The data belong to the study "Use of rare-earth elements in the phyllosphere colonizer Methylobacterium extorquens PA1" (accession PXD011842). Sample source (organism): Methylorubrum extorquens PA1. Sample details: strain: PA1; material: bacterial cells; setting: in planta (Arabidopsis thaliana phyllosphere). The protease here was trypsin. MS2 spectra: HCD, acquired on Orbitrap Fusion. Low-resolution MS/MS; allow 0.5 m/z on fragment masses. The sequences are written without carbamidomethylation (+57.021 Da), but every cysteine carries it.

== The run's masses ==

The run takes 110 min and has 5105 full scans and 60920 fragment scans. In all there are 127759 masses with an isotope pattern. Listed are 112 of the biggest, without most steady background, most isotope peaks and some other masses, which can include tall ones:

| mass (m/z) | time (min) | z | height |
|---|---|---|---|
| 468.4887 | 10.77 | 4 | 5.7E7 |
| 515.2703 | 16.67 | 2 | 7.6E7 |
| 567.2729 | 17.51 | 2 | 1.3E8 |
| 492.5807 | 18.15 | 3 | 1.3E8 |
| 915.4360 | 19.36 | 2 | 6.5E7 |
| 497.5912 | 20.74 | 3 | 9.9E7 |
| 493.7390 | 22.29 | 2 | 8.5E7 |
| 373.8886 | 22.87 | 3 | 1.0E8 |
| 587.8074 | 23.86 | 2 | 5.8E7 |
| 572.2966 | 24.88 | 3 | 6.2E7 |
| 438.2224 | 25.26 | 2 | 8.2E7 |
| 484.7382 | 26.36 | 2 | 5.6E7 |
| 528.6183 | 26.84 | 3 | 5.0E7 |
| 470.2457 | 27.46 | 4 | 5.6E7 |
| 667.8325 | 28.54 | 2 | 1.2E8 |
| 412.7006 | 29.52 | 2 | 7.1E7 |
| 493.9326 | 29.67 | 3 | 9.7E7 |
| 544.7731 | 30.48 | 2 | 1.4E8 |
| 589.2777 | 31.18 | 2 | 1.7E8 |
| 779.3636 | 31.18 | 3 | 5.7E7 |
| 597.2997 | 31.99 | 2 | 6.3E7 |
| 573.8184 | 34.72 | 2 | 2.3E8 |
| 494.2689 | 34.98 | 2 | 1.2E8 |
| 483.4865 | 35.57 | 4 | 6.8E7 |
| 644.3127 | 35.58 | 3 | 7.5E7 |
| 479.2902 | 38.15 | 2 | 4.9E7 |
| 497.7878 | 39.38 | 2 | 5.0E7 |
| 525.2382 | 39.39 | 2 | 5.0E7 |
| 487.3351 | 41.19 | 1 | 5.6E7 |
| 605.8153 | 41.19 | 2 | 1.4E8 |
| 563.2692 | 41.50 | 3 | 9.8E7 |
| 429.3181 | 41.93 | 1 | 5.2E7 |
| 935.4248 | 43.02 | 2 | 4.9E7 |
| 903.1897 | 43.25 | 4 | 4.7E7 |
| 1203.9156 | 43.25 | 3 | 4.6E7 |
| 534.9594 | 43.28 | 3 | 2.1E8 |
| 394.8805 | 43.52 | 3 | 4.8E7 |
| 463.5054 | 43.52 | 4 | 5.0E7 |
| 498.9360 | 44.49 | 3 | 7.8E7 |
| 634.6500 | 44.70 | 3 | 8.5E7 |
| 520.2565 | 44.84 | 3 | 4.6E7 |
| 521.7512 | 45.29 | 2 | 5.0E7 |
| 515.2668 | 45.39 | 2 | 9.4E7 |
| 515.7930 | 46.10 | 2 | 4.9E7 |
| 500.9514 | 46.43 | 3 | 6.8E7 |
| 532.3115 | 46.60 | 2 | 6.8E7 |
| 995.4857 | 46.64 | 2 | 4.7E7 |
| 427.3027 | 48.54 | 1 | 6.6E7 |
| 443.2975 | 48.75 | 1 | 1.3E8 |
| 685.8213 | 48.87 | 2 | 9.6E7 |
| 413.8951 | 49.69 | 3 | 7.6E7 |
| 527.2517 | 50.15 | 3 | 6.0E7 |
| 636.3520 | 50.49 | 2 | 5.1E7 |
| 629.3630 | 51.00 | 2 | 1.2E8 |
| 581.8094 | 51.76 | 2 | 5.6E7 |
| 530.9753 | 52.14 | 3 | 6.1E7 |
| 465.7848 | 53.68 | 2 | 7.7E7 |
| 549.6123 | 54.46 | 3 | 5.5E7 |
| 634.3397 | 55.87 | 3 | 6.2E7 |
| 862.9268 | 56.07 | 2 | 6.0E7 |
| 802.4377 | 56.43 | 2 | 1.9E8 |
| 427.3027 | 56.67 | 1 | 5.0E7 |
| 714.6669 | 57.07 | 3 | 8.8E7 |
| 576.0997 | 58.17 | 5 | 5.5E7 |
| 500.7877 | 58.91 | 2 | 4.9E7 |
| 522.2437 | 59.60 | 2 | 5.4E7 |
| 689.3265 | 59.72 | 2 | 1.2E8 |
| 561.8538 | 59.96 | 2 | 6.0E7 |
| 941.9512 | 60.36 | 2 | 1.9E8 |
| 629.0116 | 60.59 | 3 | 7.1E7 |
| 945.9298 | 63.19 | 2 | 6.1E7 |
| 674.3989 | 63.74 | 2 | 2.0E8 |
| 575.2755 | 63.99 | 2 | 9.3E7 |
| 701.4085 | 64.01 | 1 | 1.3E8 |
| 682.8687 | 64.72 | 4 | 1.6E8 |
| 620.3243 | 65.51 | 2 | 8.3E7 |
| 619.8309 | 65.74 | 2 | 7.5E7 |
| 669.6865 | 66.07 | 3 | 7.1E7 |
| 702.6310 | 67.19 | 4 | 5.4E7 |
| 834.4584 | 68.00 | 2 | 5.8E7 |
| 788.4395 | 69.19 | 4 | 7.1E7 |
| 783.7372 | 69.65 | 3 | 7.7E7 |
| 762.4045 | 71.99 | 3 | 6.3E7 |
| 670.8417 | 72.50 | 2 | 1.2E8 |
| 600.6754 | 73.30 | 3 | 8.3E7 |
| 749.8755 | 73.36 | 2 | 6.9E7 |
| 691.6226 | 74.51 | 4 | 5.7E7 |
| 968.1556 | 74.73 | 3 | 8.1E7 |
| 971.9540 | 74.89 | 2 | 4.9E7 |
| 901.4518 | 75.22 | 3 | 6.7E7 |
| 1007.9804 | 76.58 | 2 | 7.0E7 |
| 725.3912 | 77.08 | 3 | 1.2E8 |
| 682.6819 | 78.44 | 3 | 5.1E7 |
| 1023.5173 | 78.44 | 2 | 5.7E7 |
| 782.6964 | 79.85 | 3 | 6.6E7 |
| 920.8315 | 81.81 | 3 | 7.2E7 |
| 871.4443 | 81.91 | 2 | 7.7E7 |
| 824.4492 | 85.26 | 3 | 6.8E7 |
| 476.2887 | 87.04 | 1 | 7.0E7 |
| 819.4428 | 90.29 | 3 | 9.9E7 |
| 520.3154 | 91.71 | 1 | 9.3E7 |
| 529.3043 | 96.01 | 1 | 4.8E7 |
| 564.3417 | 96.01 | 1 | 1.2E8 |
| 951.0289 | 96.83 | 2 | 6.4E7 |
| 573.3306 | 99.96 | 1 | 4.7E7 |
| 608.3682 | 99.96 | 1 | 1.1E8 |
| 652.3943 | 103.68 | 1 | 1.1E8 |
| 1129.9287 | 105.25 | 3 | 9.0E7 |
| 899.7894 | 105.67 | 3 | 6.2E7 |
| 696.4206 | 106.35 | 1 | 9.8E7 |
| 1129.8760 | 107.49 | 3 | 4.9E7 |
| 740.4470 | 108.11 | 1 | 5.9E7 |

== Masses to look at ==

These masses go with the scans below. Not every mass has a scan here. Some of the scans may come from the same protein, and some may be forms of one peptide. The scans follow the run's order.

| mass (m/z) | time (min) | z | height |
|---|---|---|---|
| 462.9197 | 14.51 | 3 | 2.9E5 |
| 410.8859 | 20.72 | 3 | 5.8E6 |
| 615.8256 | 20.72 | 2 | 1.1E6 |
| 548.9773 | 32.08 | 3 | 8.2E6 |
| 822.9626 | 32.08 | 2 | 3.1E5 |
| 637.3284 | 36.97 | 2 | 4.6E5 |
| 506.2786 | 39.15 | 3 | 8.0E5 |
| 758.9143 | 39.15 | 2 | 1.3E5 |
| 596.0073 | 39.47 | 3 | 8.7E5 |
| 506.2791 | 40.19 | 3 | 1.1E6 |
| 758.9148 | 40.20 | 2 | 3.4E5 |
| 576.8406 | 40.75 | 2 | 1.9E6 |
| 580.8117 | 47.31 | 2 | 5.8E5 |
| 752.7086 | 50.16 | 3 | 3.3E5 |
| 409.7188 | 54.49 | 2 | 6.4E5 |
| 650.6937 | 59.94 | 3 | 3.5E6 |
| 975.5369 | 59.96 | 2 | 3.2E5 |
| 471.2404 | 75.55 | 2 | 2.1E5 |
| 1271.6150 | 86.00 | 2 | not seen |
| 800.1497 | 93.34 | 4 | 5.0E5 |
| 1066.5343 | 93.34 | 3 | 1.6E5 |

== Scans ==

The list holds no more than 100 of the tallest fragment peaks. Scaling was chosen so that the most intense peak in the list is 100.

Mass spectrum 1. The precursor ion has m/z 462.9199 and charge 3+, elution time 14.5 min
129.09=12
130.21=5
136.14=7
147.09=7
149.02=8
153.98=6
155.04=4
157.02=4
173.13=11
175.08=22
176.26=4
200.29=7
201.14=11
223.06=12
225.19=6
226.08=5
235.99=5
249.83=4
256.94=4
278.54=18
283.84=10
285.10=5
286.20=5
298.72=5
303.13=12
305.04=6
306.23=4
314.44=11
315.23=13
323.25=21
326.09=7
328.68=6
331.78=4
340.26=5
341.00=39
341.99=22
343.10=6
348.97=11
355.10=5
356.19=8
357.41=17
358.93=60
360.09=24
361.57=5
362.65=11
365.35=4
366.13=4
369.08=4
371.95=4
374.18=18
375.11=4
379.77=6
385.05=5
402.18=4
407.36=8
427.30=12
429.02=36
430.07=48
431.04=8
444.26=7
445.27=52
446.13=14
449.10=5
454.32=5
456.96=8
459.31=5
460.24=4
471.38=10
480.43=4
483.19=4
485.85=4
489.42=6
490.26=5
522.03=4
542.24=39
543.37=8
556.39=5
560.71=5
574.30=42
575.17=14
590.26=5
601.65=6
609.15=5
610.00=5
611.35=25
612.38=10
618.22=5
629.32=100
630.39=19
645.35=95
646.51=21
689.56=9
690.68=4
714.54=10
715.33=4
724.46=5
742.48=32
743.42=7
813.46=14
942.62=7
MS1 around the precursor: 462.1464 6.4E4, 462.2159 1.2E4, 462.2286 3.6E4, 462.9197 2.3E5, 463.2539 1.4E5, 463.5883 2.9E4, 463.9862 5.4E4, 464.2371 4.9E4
Candidate peptides:
#1 RQAADSIAEAAKR [99%]
Source protein: Small ribosomal subunit protein uS2 (rpsB, A9W4G3, Methylorubrum extorquens)
Fragment annotation:
mz,ion
129.09,a1
175.08,y1
286.20,y2-17
303.13,y2
315.23,b6^2
323.25,y6^2
356.19,b3
374.18,y3
375.11,y3 iso1
379.77,y7^2
427.30,b4 or y4-18
445.27,y4
446.13,y4 iso1
542.24,b5
543.37,b5 iso1
574.30,y5
575.17,y5 iso1
629.32,b6
630.39,b6 iso1
645.35,y6
646.51,y6 iso1
742.48,b7
743.42,b7 iso1
813.46,b8

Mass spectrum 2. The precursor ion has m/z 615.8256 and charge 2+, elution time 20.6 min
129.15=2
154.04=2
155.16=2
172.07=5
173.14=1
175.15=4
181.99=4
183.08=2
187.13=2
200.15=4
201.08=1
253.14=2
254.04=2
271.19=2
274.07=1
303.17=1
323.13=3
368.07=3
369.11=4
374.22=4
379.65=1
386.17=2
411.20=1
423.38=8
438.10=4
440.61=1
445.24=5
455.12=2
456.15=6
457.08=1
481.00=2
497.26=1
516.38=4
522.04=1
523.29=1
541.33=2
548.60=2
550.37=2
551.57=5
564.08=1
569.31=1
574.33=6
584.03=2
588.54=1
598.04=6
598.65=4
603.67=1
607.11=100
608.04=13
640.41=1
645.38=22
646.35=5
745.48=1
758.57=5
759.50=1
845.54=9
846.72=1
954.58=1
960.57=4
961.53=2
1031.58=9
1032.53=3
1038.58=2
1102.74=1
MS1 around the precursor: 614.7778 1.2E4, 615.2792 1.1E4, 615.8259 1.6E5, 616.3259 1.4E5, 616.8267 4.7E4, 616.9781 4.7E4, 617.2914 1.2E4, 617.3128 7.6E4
Relative to scan 1, the neutral mass is about 156.10 Da lighter. Recurring here: that scan's y1, y3, y5, y6 and y6^2. Moved by the same mass: that scan's b3 to 200.15 (b2 here).
Candidate peptides:
#1 QAADSIAEAAKR [99%]
Source protein: Small ribosomal subunit protein uS2 (rpsB, A9W4G3, Methylorubrum extorquens)
Fragment annotation:
mz,ion
172.07,a2
175.15,y1
181.99,b2-18
200.15,b2
323.13,y6^2
368.07,b4-18
369.11,b4-17
374.22,y3
423.38,y8^2
456.15,b5-17
457.08,b5-17 iso1
516.38,y10^2
574.33,y5
607.11,parent-18^2
645.38,y6
646.35,y6 iso1
758.57,y7
759.50,y7 iso1
845.54,y8
846.72,y8 iso1
960.57,y9
961.53,y9 iso1
1031.58,y10
1032.53,y10 iso1
1038.58,b11-18

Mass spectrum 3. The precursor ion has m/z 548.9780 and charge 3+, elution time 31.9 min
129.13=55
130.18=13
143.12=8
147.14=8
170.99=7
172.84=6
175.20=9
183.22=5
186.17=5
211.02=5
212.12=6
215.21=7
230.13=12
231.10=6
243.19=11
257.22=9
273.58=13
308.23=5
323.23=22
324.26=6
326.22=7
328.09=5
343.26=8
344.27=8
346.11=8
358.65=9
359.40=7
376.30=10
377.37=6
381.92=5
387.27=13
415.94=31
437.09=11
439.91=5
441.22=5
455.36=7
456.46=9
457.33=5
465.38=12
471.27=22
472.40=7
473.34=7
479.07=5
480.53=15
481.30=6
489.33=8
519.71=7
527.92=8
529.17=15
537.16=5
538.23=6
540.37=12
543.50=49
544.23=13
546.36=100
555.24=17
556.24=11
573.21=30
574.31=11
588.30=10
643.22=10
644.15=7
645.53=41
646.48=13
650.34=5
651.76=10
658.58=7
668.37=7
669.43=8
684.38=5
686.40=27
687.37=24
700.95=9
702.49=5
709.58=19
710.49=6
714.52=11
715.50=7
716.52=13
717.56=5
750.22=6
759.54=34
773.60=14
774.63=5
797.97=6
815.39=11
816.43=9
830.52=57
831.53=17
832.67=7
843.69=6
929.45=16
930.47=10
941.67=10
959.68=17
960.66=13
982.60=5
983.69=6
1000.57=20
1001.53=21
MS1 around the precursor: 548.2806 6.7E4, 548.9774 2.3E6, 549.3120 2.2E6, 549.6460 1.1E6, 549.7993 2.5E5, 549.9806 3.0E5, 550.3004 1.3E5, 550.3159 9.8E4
Candidate peptides:
#1 KVDETLEGGAVGLTKK [99%]
Source protein: Small ribosomal subunit protein uS2 (rpsB, A9W4G3, Methylorubrum extorquens)
Fragment annotation:
mz,ion
129.13,y1-18
147.14,y1
257.22,y2-18
323.23,y6^2
326.22,b3-17
343.26,b3
376.30,y3
387.27,y8^2
415.94,y9^2
437.09,b8^2
456.46,b9-18^2
465.38,b9^2
471.27,y4-18 or y10-18^2
480.53,y10^2
489.33,y4
546.36,y5
555.24,b5-18
573.21,b5
574.31,b5 iso1
645.53,y6
646.48,y6 iso1
651.76,y13^2
668.37,b6-18
669.43,b6-17
686.40,b6
709.58,y14^2
716.52,y7
717.56,y7 iso1
773.60,y8
774.63,y8 iso1
815.39,b7
830.52,y9
831.53,y9 iso1
929.45,b9
930.47,b9 iso1
959.68,y10
960.66,y10 iso1
1000.57,b10

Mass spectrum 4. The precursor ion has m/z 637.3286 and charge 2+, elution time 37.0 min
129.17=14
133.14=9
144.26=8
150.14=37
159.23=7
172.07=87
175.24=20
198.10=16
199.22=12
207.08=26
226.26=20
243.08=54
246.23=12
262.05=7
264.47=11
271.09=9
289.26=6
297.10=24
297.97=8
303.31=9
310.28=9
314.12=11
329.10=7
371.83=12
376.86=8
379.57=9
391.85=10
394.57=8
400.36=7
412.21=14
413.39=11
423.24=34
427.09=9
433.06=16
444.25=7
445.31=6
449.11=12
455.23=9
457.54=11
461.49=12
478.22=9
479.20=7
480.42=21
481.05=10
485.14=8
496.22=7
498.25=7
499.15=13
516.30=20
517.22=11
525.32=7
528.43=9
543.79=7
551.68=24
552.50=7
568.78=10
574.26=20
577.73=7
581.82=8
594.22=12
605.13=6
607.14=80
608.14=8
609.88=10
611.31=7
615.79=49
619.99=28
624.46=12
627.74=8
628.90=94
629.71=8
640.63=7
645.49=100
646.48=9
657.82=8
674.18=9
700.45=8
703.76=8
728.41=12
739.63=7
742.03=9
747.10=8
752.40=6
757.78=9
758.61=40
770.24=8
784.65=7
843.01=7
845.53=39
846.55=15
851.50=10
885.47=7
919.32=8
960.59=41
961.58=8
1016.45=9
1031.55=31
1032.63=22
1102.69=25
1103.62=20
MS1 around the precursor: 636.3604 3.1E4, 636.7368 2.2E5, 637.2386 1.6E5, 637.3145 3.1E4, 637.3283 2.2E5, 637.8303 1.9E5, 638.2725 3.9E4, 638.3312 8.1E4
Against scan 2, this peptide measures about 43.01 Da heavier. The peaks in common include scan 2's y1, y5, y6, y7, y8, y8^2, y9 and y10. Moved by the same mass: scan 2's b2 to 243.08.
Candidate peptides:
#1 [Carbamyl]-QAADSIAEAAKR [90%]
Source protein: Small ribosomal subunit protein uS2 (rpsB, A9W4G3, Methylorubrum extorquens)
Fragment annotation:
mz,ion
144.26,a1
172.07,b1
175.24,y1
226.26,b2-17
243.08,b2
297.10,b3-17
303.31,y2
314.12,b3
412.21,b4-17
423.24,y8^2
481.05,y9^2
498.25,b5-18
499.15,b5-17
516.30,b5
574.26,y5
611.31,b6-18
645.49,y6
646.48,y6 iso1
700.45,b7
758.61,y7
845.53,y8
846.55,y8 iso1
960.59,y9
961.58,y9 iso1
1031.55,y10
1032.63,y10 iso1
1102.69,y11
1103.62,y11 iso1

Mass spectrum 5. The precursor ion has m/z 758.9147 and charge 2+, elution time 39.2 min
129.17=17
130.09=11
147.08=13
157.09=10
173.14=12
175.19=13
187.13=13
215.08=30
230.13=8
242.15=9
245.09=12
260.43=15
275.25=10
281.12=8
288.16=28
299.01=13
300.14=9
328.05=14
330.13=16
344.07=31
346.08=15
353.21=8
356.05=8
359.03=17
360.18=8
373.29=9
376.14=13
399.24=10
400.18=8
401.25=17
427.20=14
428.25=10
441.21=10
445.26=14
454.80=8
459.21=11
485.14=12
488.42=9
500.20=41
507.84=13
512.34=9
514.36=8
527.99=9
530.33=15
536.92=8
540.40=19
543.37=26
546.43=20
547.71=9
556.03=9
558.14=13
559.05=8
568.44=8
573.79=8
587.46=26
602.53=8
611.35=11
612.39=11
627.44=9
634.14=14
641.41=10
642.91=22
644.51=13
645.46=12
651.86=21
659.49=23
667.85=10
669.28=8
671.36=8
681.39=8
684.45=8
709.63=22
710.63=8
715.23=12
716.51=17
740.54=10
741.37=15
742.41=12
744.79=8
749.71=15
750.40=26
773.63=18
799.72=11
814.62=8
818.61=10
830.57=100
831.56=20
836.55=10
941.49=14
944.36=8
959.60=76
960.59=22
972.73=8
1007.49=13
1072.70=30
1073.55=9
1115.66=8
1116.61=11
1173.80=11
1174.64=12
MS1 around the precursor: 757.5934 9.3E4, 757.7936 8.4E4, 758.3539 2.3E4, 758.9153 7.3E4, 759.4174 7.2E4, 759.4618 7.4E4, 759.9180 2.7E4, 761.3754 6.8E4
Compared with scan 3, the neutral mass is about 128.10 Da lighter. The peaks in common include scan 3's y1, y5, y6, y7, y8, y9, y10 and y14^2. Moved by the same mass, divided by the ion's charge: that scan's b3 to 215.08 (b2 here), b5 to 445.26 (b4 here), y13^2 to 587.46 (y12^2 here).
Candidate peptides:
#1 VDETLEGGAVGLTKK [99%]
Source protein: Small ribosomal subunit protein uS2 (rpsB, A9W4G3, Methylorubrum extorquens)
Fragment annotation:
mz,ion
129.17,y1-18
147.08,y1
187.13,a2
215.08,b2
275.25,y2
344.07,b3
359.03,y7^2
427.20,b4-18
445.26,b4
530.33,a5
536.92,y11^2
540.40,b5-18
546.43,y5
587.46,y12^2
627.44,y6-18
645.46,y6
669.28,b6-18
709.63,y14^2
716.51,y7
773.63,y8
830.57,y9
831.56,y9 iso1
959.60,y10
960.59,y10 iso1
1072.70,y11
1073.55,y11 iso1
1173.80,y12

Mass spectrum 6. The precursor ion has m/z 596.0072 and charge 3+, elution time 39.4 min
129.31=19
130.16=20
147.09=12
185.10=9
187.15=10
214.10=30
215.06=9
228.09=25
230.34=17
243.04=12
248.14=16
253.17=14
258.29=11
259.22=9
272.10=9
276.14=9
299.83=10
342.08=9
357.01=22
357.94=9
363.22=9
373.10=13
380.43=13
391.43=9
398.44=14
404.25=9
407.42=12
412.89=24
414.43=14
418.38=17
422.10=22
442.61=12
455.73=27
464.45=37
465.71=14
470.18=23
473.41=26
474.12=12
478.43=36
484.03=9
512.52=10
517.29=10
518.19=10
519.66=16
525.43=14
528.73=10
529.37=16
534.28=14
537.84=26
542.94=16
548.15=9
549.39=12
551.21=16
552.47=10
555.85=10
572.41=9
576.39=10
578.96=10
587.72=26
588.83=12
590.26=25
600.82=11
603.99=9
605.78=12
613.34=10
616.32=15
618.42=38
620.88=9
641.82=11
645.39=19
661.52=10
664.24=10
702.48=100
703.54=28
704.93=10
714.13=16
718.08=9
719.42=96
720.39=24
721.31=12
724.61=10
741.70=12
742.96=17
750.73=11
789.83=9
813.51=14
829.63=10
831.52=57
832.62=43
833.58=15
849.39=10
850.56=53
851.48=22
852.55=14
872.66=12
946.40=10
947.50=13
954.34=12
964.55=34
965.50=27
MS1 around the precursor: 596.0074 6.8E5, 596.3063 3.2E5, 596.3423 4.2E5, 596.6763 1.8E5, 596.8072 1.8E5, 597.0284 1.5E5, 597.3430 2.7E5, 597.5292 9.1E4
Candidate peptides:
#1 LRKVDETLEGGAVGLTK [99%]
Source protein: Small ribosomal subunit protein uS2 (rpsB, A9W4G3, Methylorubrum extorquens)
Fragment annotation:
mz,ion
147.09,y1
248.14,y2
418.38,y4
478.43,b8^2
517.29,y5
542.94,b9^2
645.39,y7 or y13^2
702.48,y8
703.54,y8 iso1
831.52,y9

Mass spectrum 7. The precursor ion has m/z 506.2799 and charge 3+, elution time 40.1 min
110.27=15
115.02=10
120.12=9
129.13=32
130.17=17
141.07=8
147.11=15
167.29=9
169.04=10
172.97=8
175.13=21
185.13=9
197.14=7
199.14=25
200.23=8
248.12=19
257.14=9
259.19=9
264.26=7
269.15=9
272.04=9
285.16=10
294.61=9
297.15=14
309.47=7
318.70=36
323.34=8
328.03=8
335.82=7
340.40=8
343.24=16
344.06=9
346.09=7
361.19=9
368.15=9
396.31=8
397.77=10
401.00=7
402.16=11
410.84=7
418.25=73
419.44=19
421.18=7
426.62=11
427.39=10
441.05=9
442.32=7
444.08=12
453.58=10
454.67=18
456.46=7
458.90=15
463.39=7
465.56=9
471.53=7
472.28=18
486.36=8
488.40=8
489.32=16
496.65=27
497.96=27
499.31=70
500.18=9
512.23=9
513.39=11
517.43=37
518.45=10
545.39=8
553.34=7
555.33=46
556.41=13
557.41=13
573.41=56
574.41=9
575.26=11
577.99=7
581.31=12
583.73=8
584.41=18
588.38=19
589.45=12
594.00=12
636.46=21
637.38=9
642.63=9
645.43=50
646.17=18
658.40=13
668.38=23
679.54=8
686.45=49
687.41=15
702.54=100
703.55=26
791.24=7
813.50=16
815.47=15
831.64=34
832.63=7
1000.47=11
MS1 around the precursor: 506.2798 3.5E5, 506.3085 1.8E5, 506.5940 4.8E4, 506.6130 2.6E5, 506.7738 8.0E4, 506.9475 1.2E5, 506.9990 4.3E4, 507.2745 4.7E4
Relative to scan 3, this peptide measures about 128.09 Da lighter. Recurring here: that scan's b5, b6, b7, b9^2, b10 and y1. Shifted by that mass: that scan's y3 to 248.12 (y2 here), y4 to 361.19 (y3 here), y5 to 418.25 (y4 here), y6 to 517.43 (y5 here), y7 to 588.38 (y6 here).
Candidate peptides:
#1 KVDETLEGGAVGLTK [99%]
Source protein: Small ribosomal subunit protein uS2 (rpsB, A9W4G3, Methylorubrum extorquens)
Fragment annotation:
mz,ion
129.13,y1-18
147.11,y1
248.12,y2
323.34,y7^2
361.19,y3
418.25,y4
419.44,y4 iso1
456.46,b9-18^2
465.56,b9^2
472.28,b4
517.43,y5
518.45,y5 iso1
545.39,a5
555.33,b5-18
556.41,b5-18 iso1
573.41,b5
574.41,b5 iso1
588.38,y6
645.43,y7 or y13^2
668.38,b6-18
686.45,b6
687.41,b6 iso1
702.54,y8
703.55,y8 iso1
815.47,b7
831.64,y9
832.63,y9 iso1
1000.47,b10

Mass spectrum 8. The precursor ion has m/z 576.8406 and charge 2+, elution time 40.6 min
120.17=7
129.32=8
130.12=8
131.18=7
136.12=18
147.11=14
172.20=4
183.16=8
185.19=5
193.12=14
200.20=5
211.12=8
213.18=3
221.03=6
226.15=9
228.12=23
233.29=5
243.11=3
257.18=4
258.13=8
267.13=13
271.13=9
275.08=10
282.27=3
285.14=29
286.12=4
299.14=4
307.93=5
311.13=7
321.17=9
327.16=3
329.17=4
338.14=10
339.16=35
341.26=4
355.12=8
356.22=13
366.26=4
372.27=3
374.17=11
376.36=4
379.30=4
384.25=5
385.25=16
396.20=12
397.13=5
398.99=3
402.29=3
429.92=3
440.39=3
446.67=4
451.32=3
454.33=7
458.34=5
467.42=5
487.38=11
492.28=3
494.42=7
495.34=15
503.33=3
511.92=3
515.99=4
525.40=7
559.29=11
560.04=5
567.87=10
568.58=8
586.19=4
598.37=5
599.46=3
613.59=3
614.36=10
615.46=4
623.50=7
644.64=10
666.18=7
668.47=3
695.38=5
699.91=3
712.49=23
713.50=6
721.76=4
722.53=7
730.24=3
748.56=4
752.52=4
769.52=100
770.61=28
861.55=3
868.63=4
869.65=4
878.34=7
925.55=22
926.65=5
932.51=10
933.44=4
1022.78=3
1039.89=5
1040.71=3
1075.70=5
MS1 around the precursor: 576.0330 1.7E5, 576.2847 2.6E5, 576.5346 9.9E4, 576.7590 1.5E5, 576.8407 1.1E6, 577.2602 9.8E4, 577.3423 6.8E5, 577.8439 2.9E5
Candidate peptides:
#1 LNGVGPQLVQK [99%]
Source protein: Small ribosomal subunit protein uS2 (rpsB, A9W4G3, Methylorubrum extorquens)
Fragment annotation:
mz,ion
147.11,y1
200.20,a2
211.12,b2-17
228.12,b2
258.13,y2-17
267.13,b3-18
275.08,y2
285.14,b3
356.22,a4 or y3-18
366.26,b4-18
374.17,y3
384.25,b4
385.25,y7^2
487.38,y4
567.87,parent-18^2
598.37,y5-17
695.38,y6-17
712.49,y6
713.50,y6 iso1
769.52,y7
770.61,y7 iso1
861.55,b9-17
868.63,y8
925.55,y9
926.65,y9 iso1

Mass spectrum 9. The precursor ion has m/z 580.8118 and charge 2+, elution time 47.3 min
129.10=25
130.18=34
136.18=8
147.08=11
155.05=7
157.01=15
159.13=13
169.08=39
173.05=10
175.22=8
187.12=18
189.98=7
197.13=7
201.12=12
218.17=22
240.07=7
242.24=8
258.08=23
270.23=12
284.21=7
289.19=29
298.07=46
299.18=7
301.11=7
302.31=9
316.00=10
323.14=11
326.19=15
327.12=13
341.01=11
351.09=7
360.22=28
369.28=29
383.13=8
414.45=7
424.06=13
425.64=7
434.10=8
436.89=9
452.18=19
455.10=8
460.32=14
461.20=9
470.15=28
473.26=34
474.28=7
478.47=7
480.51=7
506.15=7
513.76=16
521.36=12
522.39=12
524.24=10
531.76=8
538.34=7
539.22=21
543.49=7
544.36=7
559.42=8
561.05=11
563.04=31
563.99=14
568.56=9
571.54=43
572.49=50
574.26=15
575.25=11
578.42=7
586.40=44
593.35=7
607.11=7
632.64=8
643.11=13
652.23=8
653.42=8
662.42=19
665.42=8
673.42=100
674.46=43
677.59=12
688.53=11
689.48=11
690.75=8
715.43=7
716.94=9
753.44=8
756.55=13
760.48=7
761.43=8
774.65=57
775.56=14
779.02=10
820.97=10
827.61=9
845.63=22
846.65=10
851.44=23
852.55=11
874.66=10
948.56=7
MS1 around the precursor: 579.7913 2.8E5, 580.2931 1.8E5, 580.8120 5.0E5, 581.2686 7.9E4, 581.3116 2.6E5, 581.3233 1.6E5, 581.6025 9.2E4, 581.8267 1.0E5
Candidate peptides:
#1 EGEATSLLAAAK [99%]
Source protein: Lipoprotein (KEC54_15060, A0AAX3W8Y5, Methylorubrum extorquens)
Fragment annotation:
mz,ion
129.10,y1-18
147.08,y1
159.13,a2
169.08,b2-18
187.12,b2
201.12,y2-17
218.17,y2
289.19,y3
298.07,b3-18
316.00,b3
360.22,y4
470.15,b5-18
473.26,y5
474.28,y5 iso1
571.54,parent-18^2
586.40,y6
673.42,y7
674.46,y7 iso1
774.65,y8
775.56,y8 iso1
845.63,y9
846.65,y9 iso1

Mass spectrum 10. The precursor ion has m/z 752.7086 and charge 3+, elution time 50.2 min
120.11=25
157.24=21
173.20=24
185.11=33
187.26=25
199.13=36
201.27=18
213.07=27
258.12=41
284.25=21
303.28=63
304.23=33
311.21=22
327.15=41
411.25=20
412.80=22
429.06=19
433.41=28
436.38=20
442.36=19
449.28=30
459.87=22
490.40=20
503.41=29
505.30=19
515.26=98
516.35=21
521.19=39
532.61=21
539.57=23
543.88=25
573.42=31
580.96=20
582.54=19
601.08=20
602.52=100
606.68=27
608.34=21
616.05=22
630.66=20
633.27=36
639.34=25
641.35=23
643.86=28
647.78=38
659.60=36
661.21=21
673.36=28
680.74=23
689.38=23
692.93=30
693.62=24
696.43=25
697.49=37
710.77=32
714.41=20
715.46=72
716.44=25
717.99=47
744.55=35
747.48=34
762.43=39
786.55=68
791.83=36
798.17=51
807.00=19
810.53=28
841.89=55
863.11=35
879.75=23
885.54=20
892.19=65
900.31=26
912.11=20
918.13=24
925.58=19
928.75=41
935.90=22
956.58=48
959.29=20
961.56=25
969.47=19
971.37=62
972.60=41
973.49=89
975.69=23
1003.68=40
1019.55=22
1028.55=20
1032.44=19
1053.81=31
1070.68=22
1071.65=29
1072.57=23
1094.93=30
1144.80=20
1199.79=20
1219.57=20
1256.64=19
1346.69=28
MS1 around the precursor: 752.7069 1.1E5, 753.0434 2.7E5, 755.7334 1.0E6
Candidate peptides:
#1 EADGTTSPIKGGAN[Deamidated]GIALSPDGAR [95%]
Source protein: Major royal jelly protein (KEC54_03380, A0AAX3WJH3, Methylorubrum extorquens)
Fragment annotation:
mz,ion
173.20,a2
201.27,b2
303.28,y3
515.26,y5
516.35,y5 iso1
602.52,y6
647.78,y21^3
692.93,y15^2
715.46,y7
716.44,y7 iso1
786.55,y8
798.17,y17^2
841.89,y18^2
892.19,y19^2
956.58,y10
971.37,y21^2
1028.55,y22^2
1071.65,y11
1072.57,y11 iso1
1199.79,y13
1256.64,y14

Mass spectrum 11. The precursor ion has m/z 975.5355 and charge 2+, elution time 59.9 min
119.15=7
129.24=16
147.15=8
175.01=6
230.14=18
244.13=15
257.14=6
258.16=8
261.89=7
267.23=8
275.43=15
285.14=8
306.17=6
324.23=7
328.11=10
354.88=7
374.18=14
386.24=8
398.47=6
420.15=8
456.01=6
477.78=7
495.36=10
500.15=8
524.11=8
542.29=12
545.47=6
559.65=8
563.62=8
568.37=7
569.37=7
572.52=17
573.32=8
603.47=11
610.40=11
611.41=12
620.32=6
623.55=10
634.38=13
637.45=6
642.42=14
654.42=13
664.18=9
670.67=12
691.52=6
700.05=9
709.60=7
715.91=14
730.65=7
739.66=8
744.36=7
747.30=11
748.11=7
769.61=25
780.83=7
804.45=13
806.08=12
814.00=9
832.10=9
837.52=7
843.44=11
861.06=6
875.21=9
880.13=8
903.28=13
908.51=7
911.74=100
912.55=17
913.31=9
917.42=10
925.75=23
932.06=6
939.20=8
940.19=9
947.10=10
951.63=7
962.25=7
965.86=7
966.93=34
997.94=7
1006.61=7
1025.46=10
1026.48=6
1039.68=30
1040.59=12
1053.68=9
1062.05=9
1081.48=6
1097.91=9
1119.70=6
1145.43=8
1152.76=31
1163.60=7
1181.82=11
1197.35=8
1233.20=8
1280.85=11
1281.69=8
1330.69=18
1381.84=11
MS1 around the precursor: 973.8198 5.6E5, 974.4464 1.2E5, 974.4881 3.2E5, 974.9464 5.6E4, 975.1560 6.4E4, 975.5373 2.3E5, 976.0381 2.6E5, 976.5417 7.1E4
Relative to scan 8, this peptide measures about 797.39 Da heavier. Recurring here: that scan's y1, y2, y3, y7 and y9. Moved by the same mass: scan 8's b4 to 1181.82 (b12 here).
Candidate peptides:
#1 GAPDDLTKLNGVGPQLVQK [99%]
Source protein: Small ribosomal subunit protein uS2 (rpsB, A9W4G3, Methylorubrum extorquens)
Fragment annotation:
mz,ion
129.24,b2
147.15,y1
275.43,y2
374.18,y3
569.37,b6
642.42,a7
670.67,b7
691.52,y13^2
769.61,y7
911.74,b9 or y17^2
925.75,y9
947.10,y18^2
966.93,parent-18^2
1039.68,y10
1040.59,y10 iso1
1152.76,y11
1181.82,b12
1280.85,y12
1281.69,y12 iso1
1381.84,y13

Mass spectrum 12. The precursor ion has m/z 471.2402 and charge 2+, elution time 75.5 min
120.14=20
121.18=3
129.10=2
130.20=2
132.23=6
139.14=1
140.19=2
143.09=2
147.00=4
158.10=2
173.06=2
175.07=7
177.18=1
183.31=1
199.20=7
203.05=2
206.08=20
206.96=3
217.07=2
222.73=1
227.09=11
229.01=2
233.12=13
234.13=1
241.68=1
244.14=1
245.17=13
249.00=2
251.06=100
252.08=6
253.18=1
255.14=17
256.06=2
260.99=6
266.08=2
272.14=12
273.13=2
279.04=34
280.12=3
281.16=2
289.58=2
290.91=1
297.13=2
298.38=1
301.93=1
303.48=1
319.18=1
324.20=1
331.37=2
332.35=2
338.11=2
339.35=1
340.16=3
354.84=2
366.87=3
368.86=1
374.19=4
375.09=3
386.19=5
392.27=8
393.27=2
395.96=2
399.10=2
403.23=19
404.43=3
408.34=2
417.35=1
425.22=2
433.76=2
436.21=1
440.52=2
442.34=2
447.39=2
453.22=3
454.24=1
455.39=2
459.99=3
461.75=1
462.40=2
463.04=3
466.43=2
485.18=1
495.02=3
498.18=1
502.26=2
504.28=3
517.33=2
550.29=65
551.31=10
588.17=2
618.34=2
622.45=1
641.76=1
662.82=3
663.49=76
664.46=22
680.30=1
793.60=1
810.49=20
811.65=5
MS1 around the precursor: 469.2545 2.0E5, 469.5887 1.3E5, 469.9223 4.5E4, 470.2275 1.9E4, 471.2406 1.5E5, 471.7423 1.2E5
Candidate peptides:
#1 MFLFMPR [99%]
Source protein: Major royal jelly protein (KEC54_03380, A0AAX3WJH3, Methylorubrum extorquens)
Fragment annotation:
mz,ion
120.14,imm F
175.07,y1
251.06,a2
255.14,y2-17
260.99,b2-18
272.14,y2
279.04,b2
374.19,b3-18
386.19,y3-17
392.27,b3
393.27,b3 iso1
403.23,y3
550.29,y4
551.31,y4 iso1
663.49,y5
664.46,y5 iso1
810.49,y6
811.65,y6 iso1

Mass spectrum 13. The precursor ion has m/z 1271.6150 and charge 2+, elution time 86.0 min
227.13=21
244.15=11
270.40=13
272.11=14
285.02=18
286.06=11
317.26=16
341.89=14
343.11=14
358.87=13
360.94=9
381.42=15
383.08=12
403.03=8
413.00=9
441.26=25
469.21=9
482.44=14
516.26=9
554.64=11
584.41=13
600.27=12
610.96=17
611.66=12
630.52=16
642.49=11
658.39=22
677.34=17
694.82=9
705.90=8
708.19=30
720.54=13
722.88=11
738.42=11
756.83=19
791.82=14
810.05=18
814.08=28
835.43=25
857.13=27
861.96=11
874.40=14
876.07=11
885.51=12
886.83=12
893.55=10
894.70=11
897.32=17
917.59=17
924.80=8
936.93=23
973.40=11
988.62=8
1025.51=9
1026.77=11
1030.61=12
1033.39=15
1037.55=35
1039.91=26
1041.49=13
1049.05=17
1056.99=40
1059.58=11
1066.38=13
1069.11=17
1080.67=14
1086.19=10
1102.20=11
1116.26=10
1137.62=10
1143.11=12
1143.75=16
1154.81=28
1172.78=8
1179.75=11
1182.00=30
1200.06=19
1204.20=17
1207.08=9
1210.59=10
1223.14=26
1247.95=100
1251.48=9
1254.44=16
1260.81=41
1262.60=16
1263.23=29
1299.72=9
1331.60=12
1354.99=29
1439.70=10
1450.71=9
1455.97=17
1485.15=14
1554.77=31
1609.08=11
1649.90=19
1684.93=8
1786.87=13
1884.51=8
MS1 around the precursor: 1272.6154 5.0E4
Candidate peptides:
#1 LNDAGVWHYWQIAAMQPEDVAK [90%]
Source protein: Small ribosomal subunit protein uS2 (rpsB, A9W4G3, Methylorubrum extorquens)
Fragment annotation:
mz,ion
317.26,y3
343.11,b3
658.39,y6
738.42,b7-18
893.55,b8
917.59,y8
988.62,y9
1041.49,y10-18
1059.58,y10
1172.78,y11
1262.60,parent-18^2
1554.77,b13
1649.90,y14
1786.87,y15

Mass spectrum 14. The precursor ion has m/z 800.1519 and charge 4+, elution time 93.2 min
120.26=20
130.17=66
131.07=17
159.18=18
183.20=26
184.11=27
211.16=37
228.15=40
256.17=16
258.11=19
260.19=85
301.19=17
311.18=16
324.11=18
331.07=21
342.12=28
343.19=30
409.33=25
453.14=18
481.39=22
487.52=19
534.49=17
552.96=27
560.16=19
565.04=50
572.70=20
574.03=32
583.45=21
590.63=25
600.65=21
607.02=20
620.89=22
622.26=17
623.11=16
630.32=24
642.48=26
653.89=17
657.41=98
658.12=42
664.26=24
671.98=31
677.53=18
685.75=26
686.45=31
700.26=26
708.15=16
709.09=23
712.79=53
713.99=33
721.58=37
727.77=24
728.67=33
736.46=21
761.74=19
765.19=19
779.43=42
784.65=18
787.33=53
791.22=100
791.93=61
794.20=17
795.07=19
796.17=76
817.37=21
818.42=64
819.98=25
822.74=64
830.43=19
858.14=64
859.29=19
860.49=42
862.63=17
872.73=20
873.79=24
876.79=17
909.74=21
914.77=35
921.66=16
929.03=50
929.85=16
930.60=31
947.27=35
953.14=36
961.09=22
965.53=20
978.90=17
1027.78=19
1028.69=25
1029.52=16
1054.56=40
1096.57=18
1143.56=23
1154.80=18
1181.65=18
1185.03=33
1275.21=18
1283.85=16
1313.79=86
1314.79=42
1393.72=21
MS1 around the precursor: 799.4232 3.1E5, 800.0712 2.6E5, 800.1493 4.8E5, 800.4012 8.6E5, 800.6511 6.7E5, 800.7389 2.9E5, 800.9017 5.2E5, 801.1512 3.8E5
Candidate peptides:
#1 LNDAGVWHYWQIAAMQPEDVAKLDADLK [99%]
Source protein: Small ribosomal subunit protein uS2 (rpsB, A9W4G3, Methylorubrum extorquens)
Fragment annotation:
mz,ion
159.18,imm W
228.15,b2
260.19,y2
343.19,b3
453.14,b5-18
657.41,y12^2 or y6-17
685.75,b11^2
721.58,y13^2
787.33,y14^2
822.74,y15^2
858.14,y16^2
914.77,y17^2
929.03,y24^3
978.90,y18^2
1313.79,y12

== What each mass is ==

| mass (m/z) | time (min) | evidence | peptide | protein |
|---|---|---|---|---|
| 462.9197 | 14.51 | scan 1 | RQAADSIAEAAKR | rpsB |
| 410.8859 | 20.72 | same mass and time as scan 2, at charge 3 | QAADSIAEAAKR | rpsB |
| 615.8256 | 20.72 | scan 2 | QAADSIAEAAKR | rpsB |
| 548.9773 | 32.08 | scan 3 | KVDETLEGGAVGLTKK | rpsB |
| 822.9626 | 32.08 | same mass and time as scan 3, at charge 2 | KVDETLEGGAVGLTKK | rpsB |
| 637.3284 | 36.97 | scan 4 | [Carbamyl]-QAADSIAEAAKR | rpsB |
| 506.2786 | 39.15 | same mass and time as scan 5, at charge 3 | VDETLEGGAVGLTKK | rpsB |
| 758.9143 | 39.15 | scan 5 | VDETLEGGAVGLTKK | rpsB |
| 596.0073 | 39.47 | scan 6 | LRKVDETLEGGAVGLTK | rpsB |
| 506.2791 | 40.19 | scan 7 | KVDETLEGGAVGLTK | rpsB |
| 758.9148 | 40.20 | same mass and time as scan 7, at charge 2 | KVDETLEGGAVGLTK | rpsB |
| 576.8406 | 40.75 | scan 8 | LNGVGPQLVQK | rpsB |
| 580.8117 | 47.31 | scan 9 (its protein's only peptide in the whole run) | EGEATSLLAAAK | Lipoprotein (A0AAX3W8Y5) (rests on one peptide) |
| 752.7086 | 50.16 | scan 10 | EADGTTSPIKGGAN[Deamidated]GIALSPDGAR | Major royal jelly protein (A0AAX3WJH3) |
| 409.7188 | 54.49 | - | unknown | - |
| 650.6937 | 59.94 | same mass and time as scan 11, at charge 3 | GAPDDLTKLNGVGPQLVQK | rpsB |
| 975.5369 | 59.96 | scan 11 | GAPDDLTKLNGVGPQLVQK | rpsB |
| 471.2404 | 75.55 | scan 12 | MFLFMPR | Major royal jelly protein (A0AAX3WJH3) |
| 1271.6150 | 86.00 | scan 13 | LNDAGVWHYWQIAAMQPEDVAK | rpsB |
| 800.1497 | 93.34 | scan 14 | LNDAGVWHYWQIAAMQPEDVAKLDADLK | rpsB |
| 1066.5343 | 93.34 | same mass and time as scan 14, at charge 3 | LNDAGVWHYWQIAAMQPEDVAKLDADLK | rpsB |

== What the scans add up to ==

- Scans 1, 2, 3, 4, 5, 6, 7, 8, 11, 13 and 14: 10 peptides of Small ribosomal subunit protein uS2 (rpsB, A9W4G3, Methylorubrum extorquens). These scans cover residues 75-87, 115-132 and 286-332 of its 355 residues.
- Scans 10 and 12: 2 peptides of Major royal jelly protein (KEC54_03380, A0AAX3WJH3, Methylorubrum extorquens). These scans cover residues 63-69 and 234-257 of its 388 residues.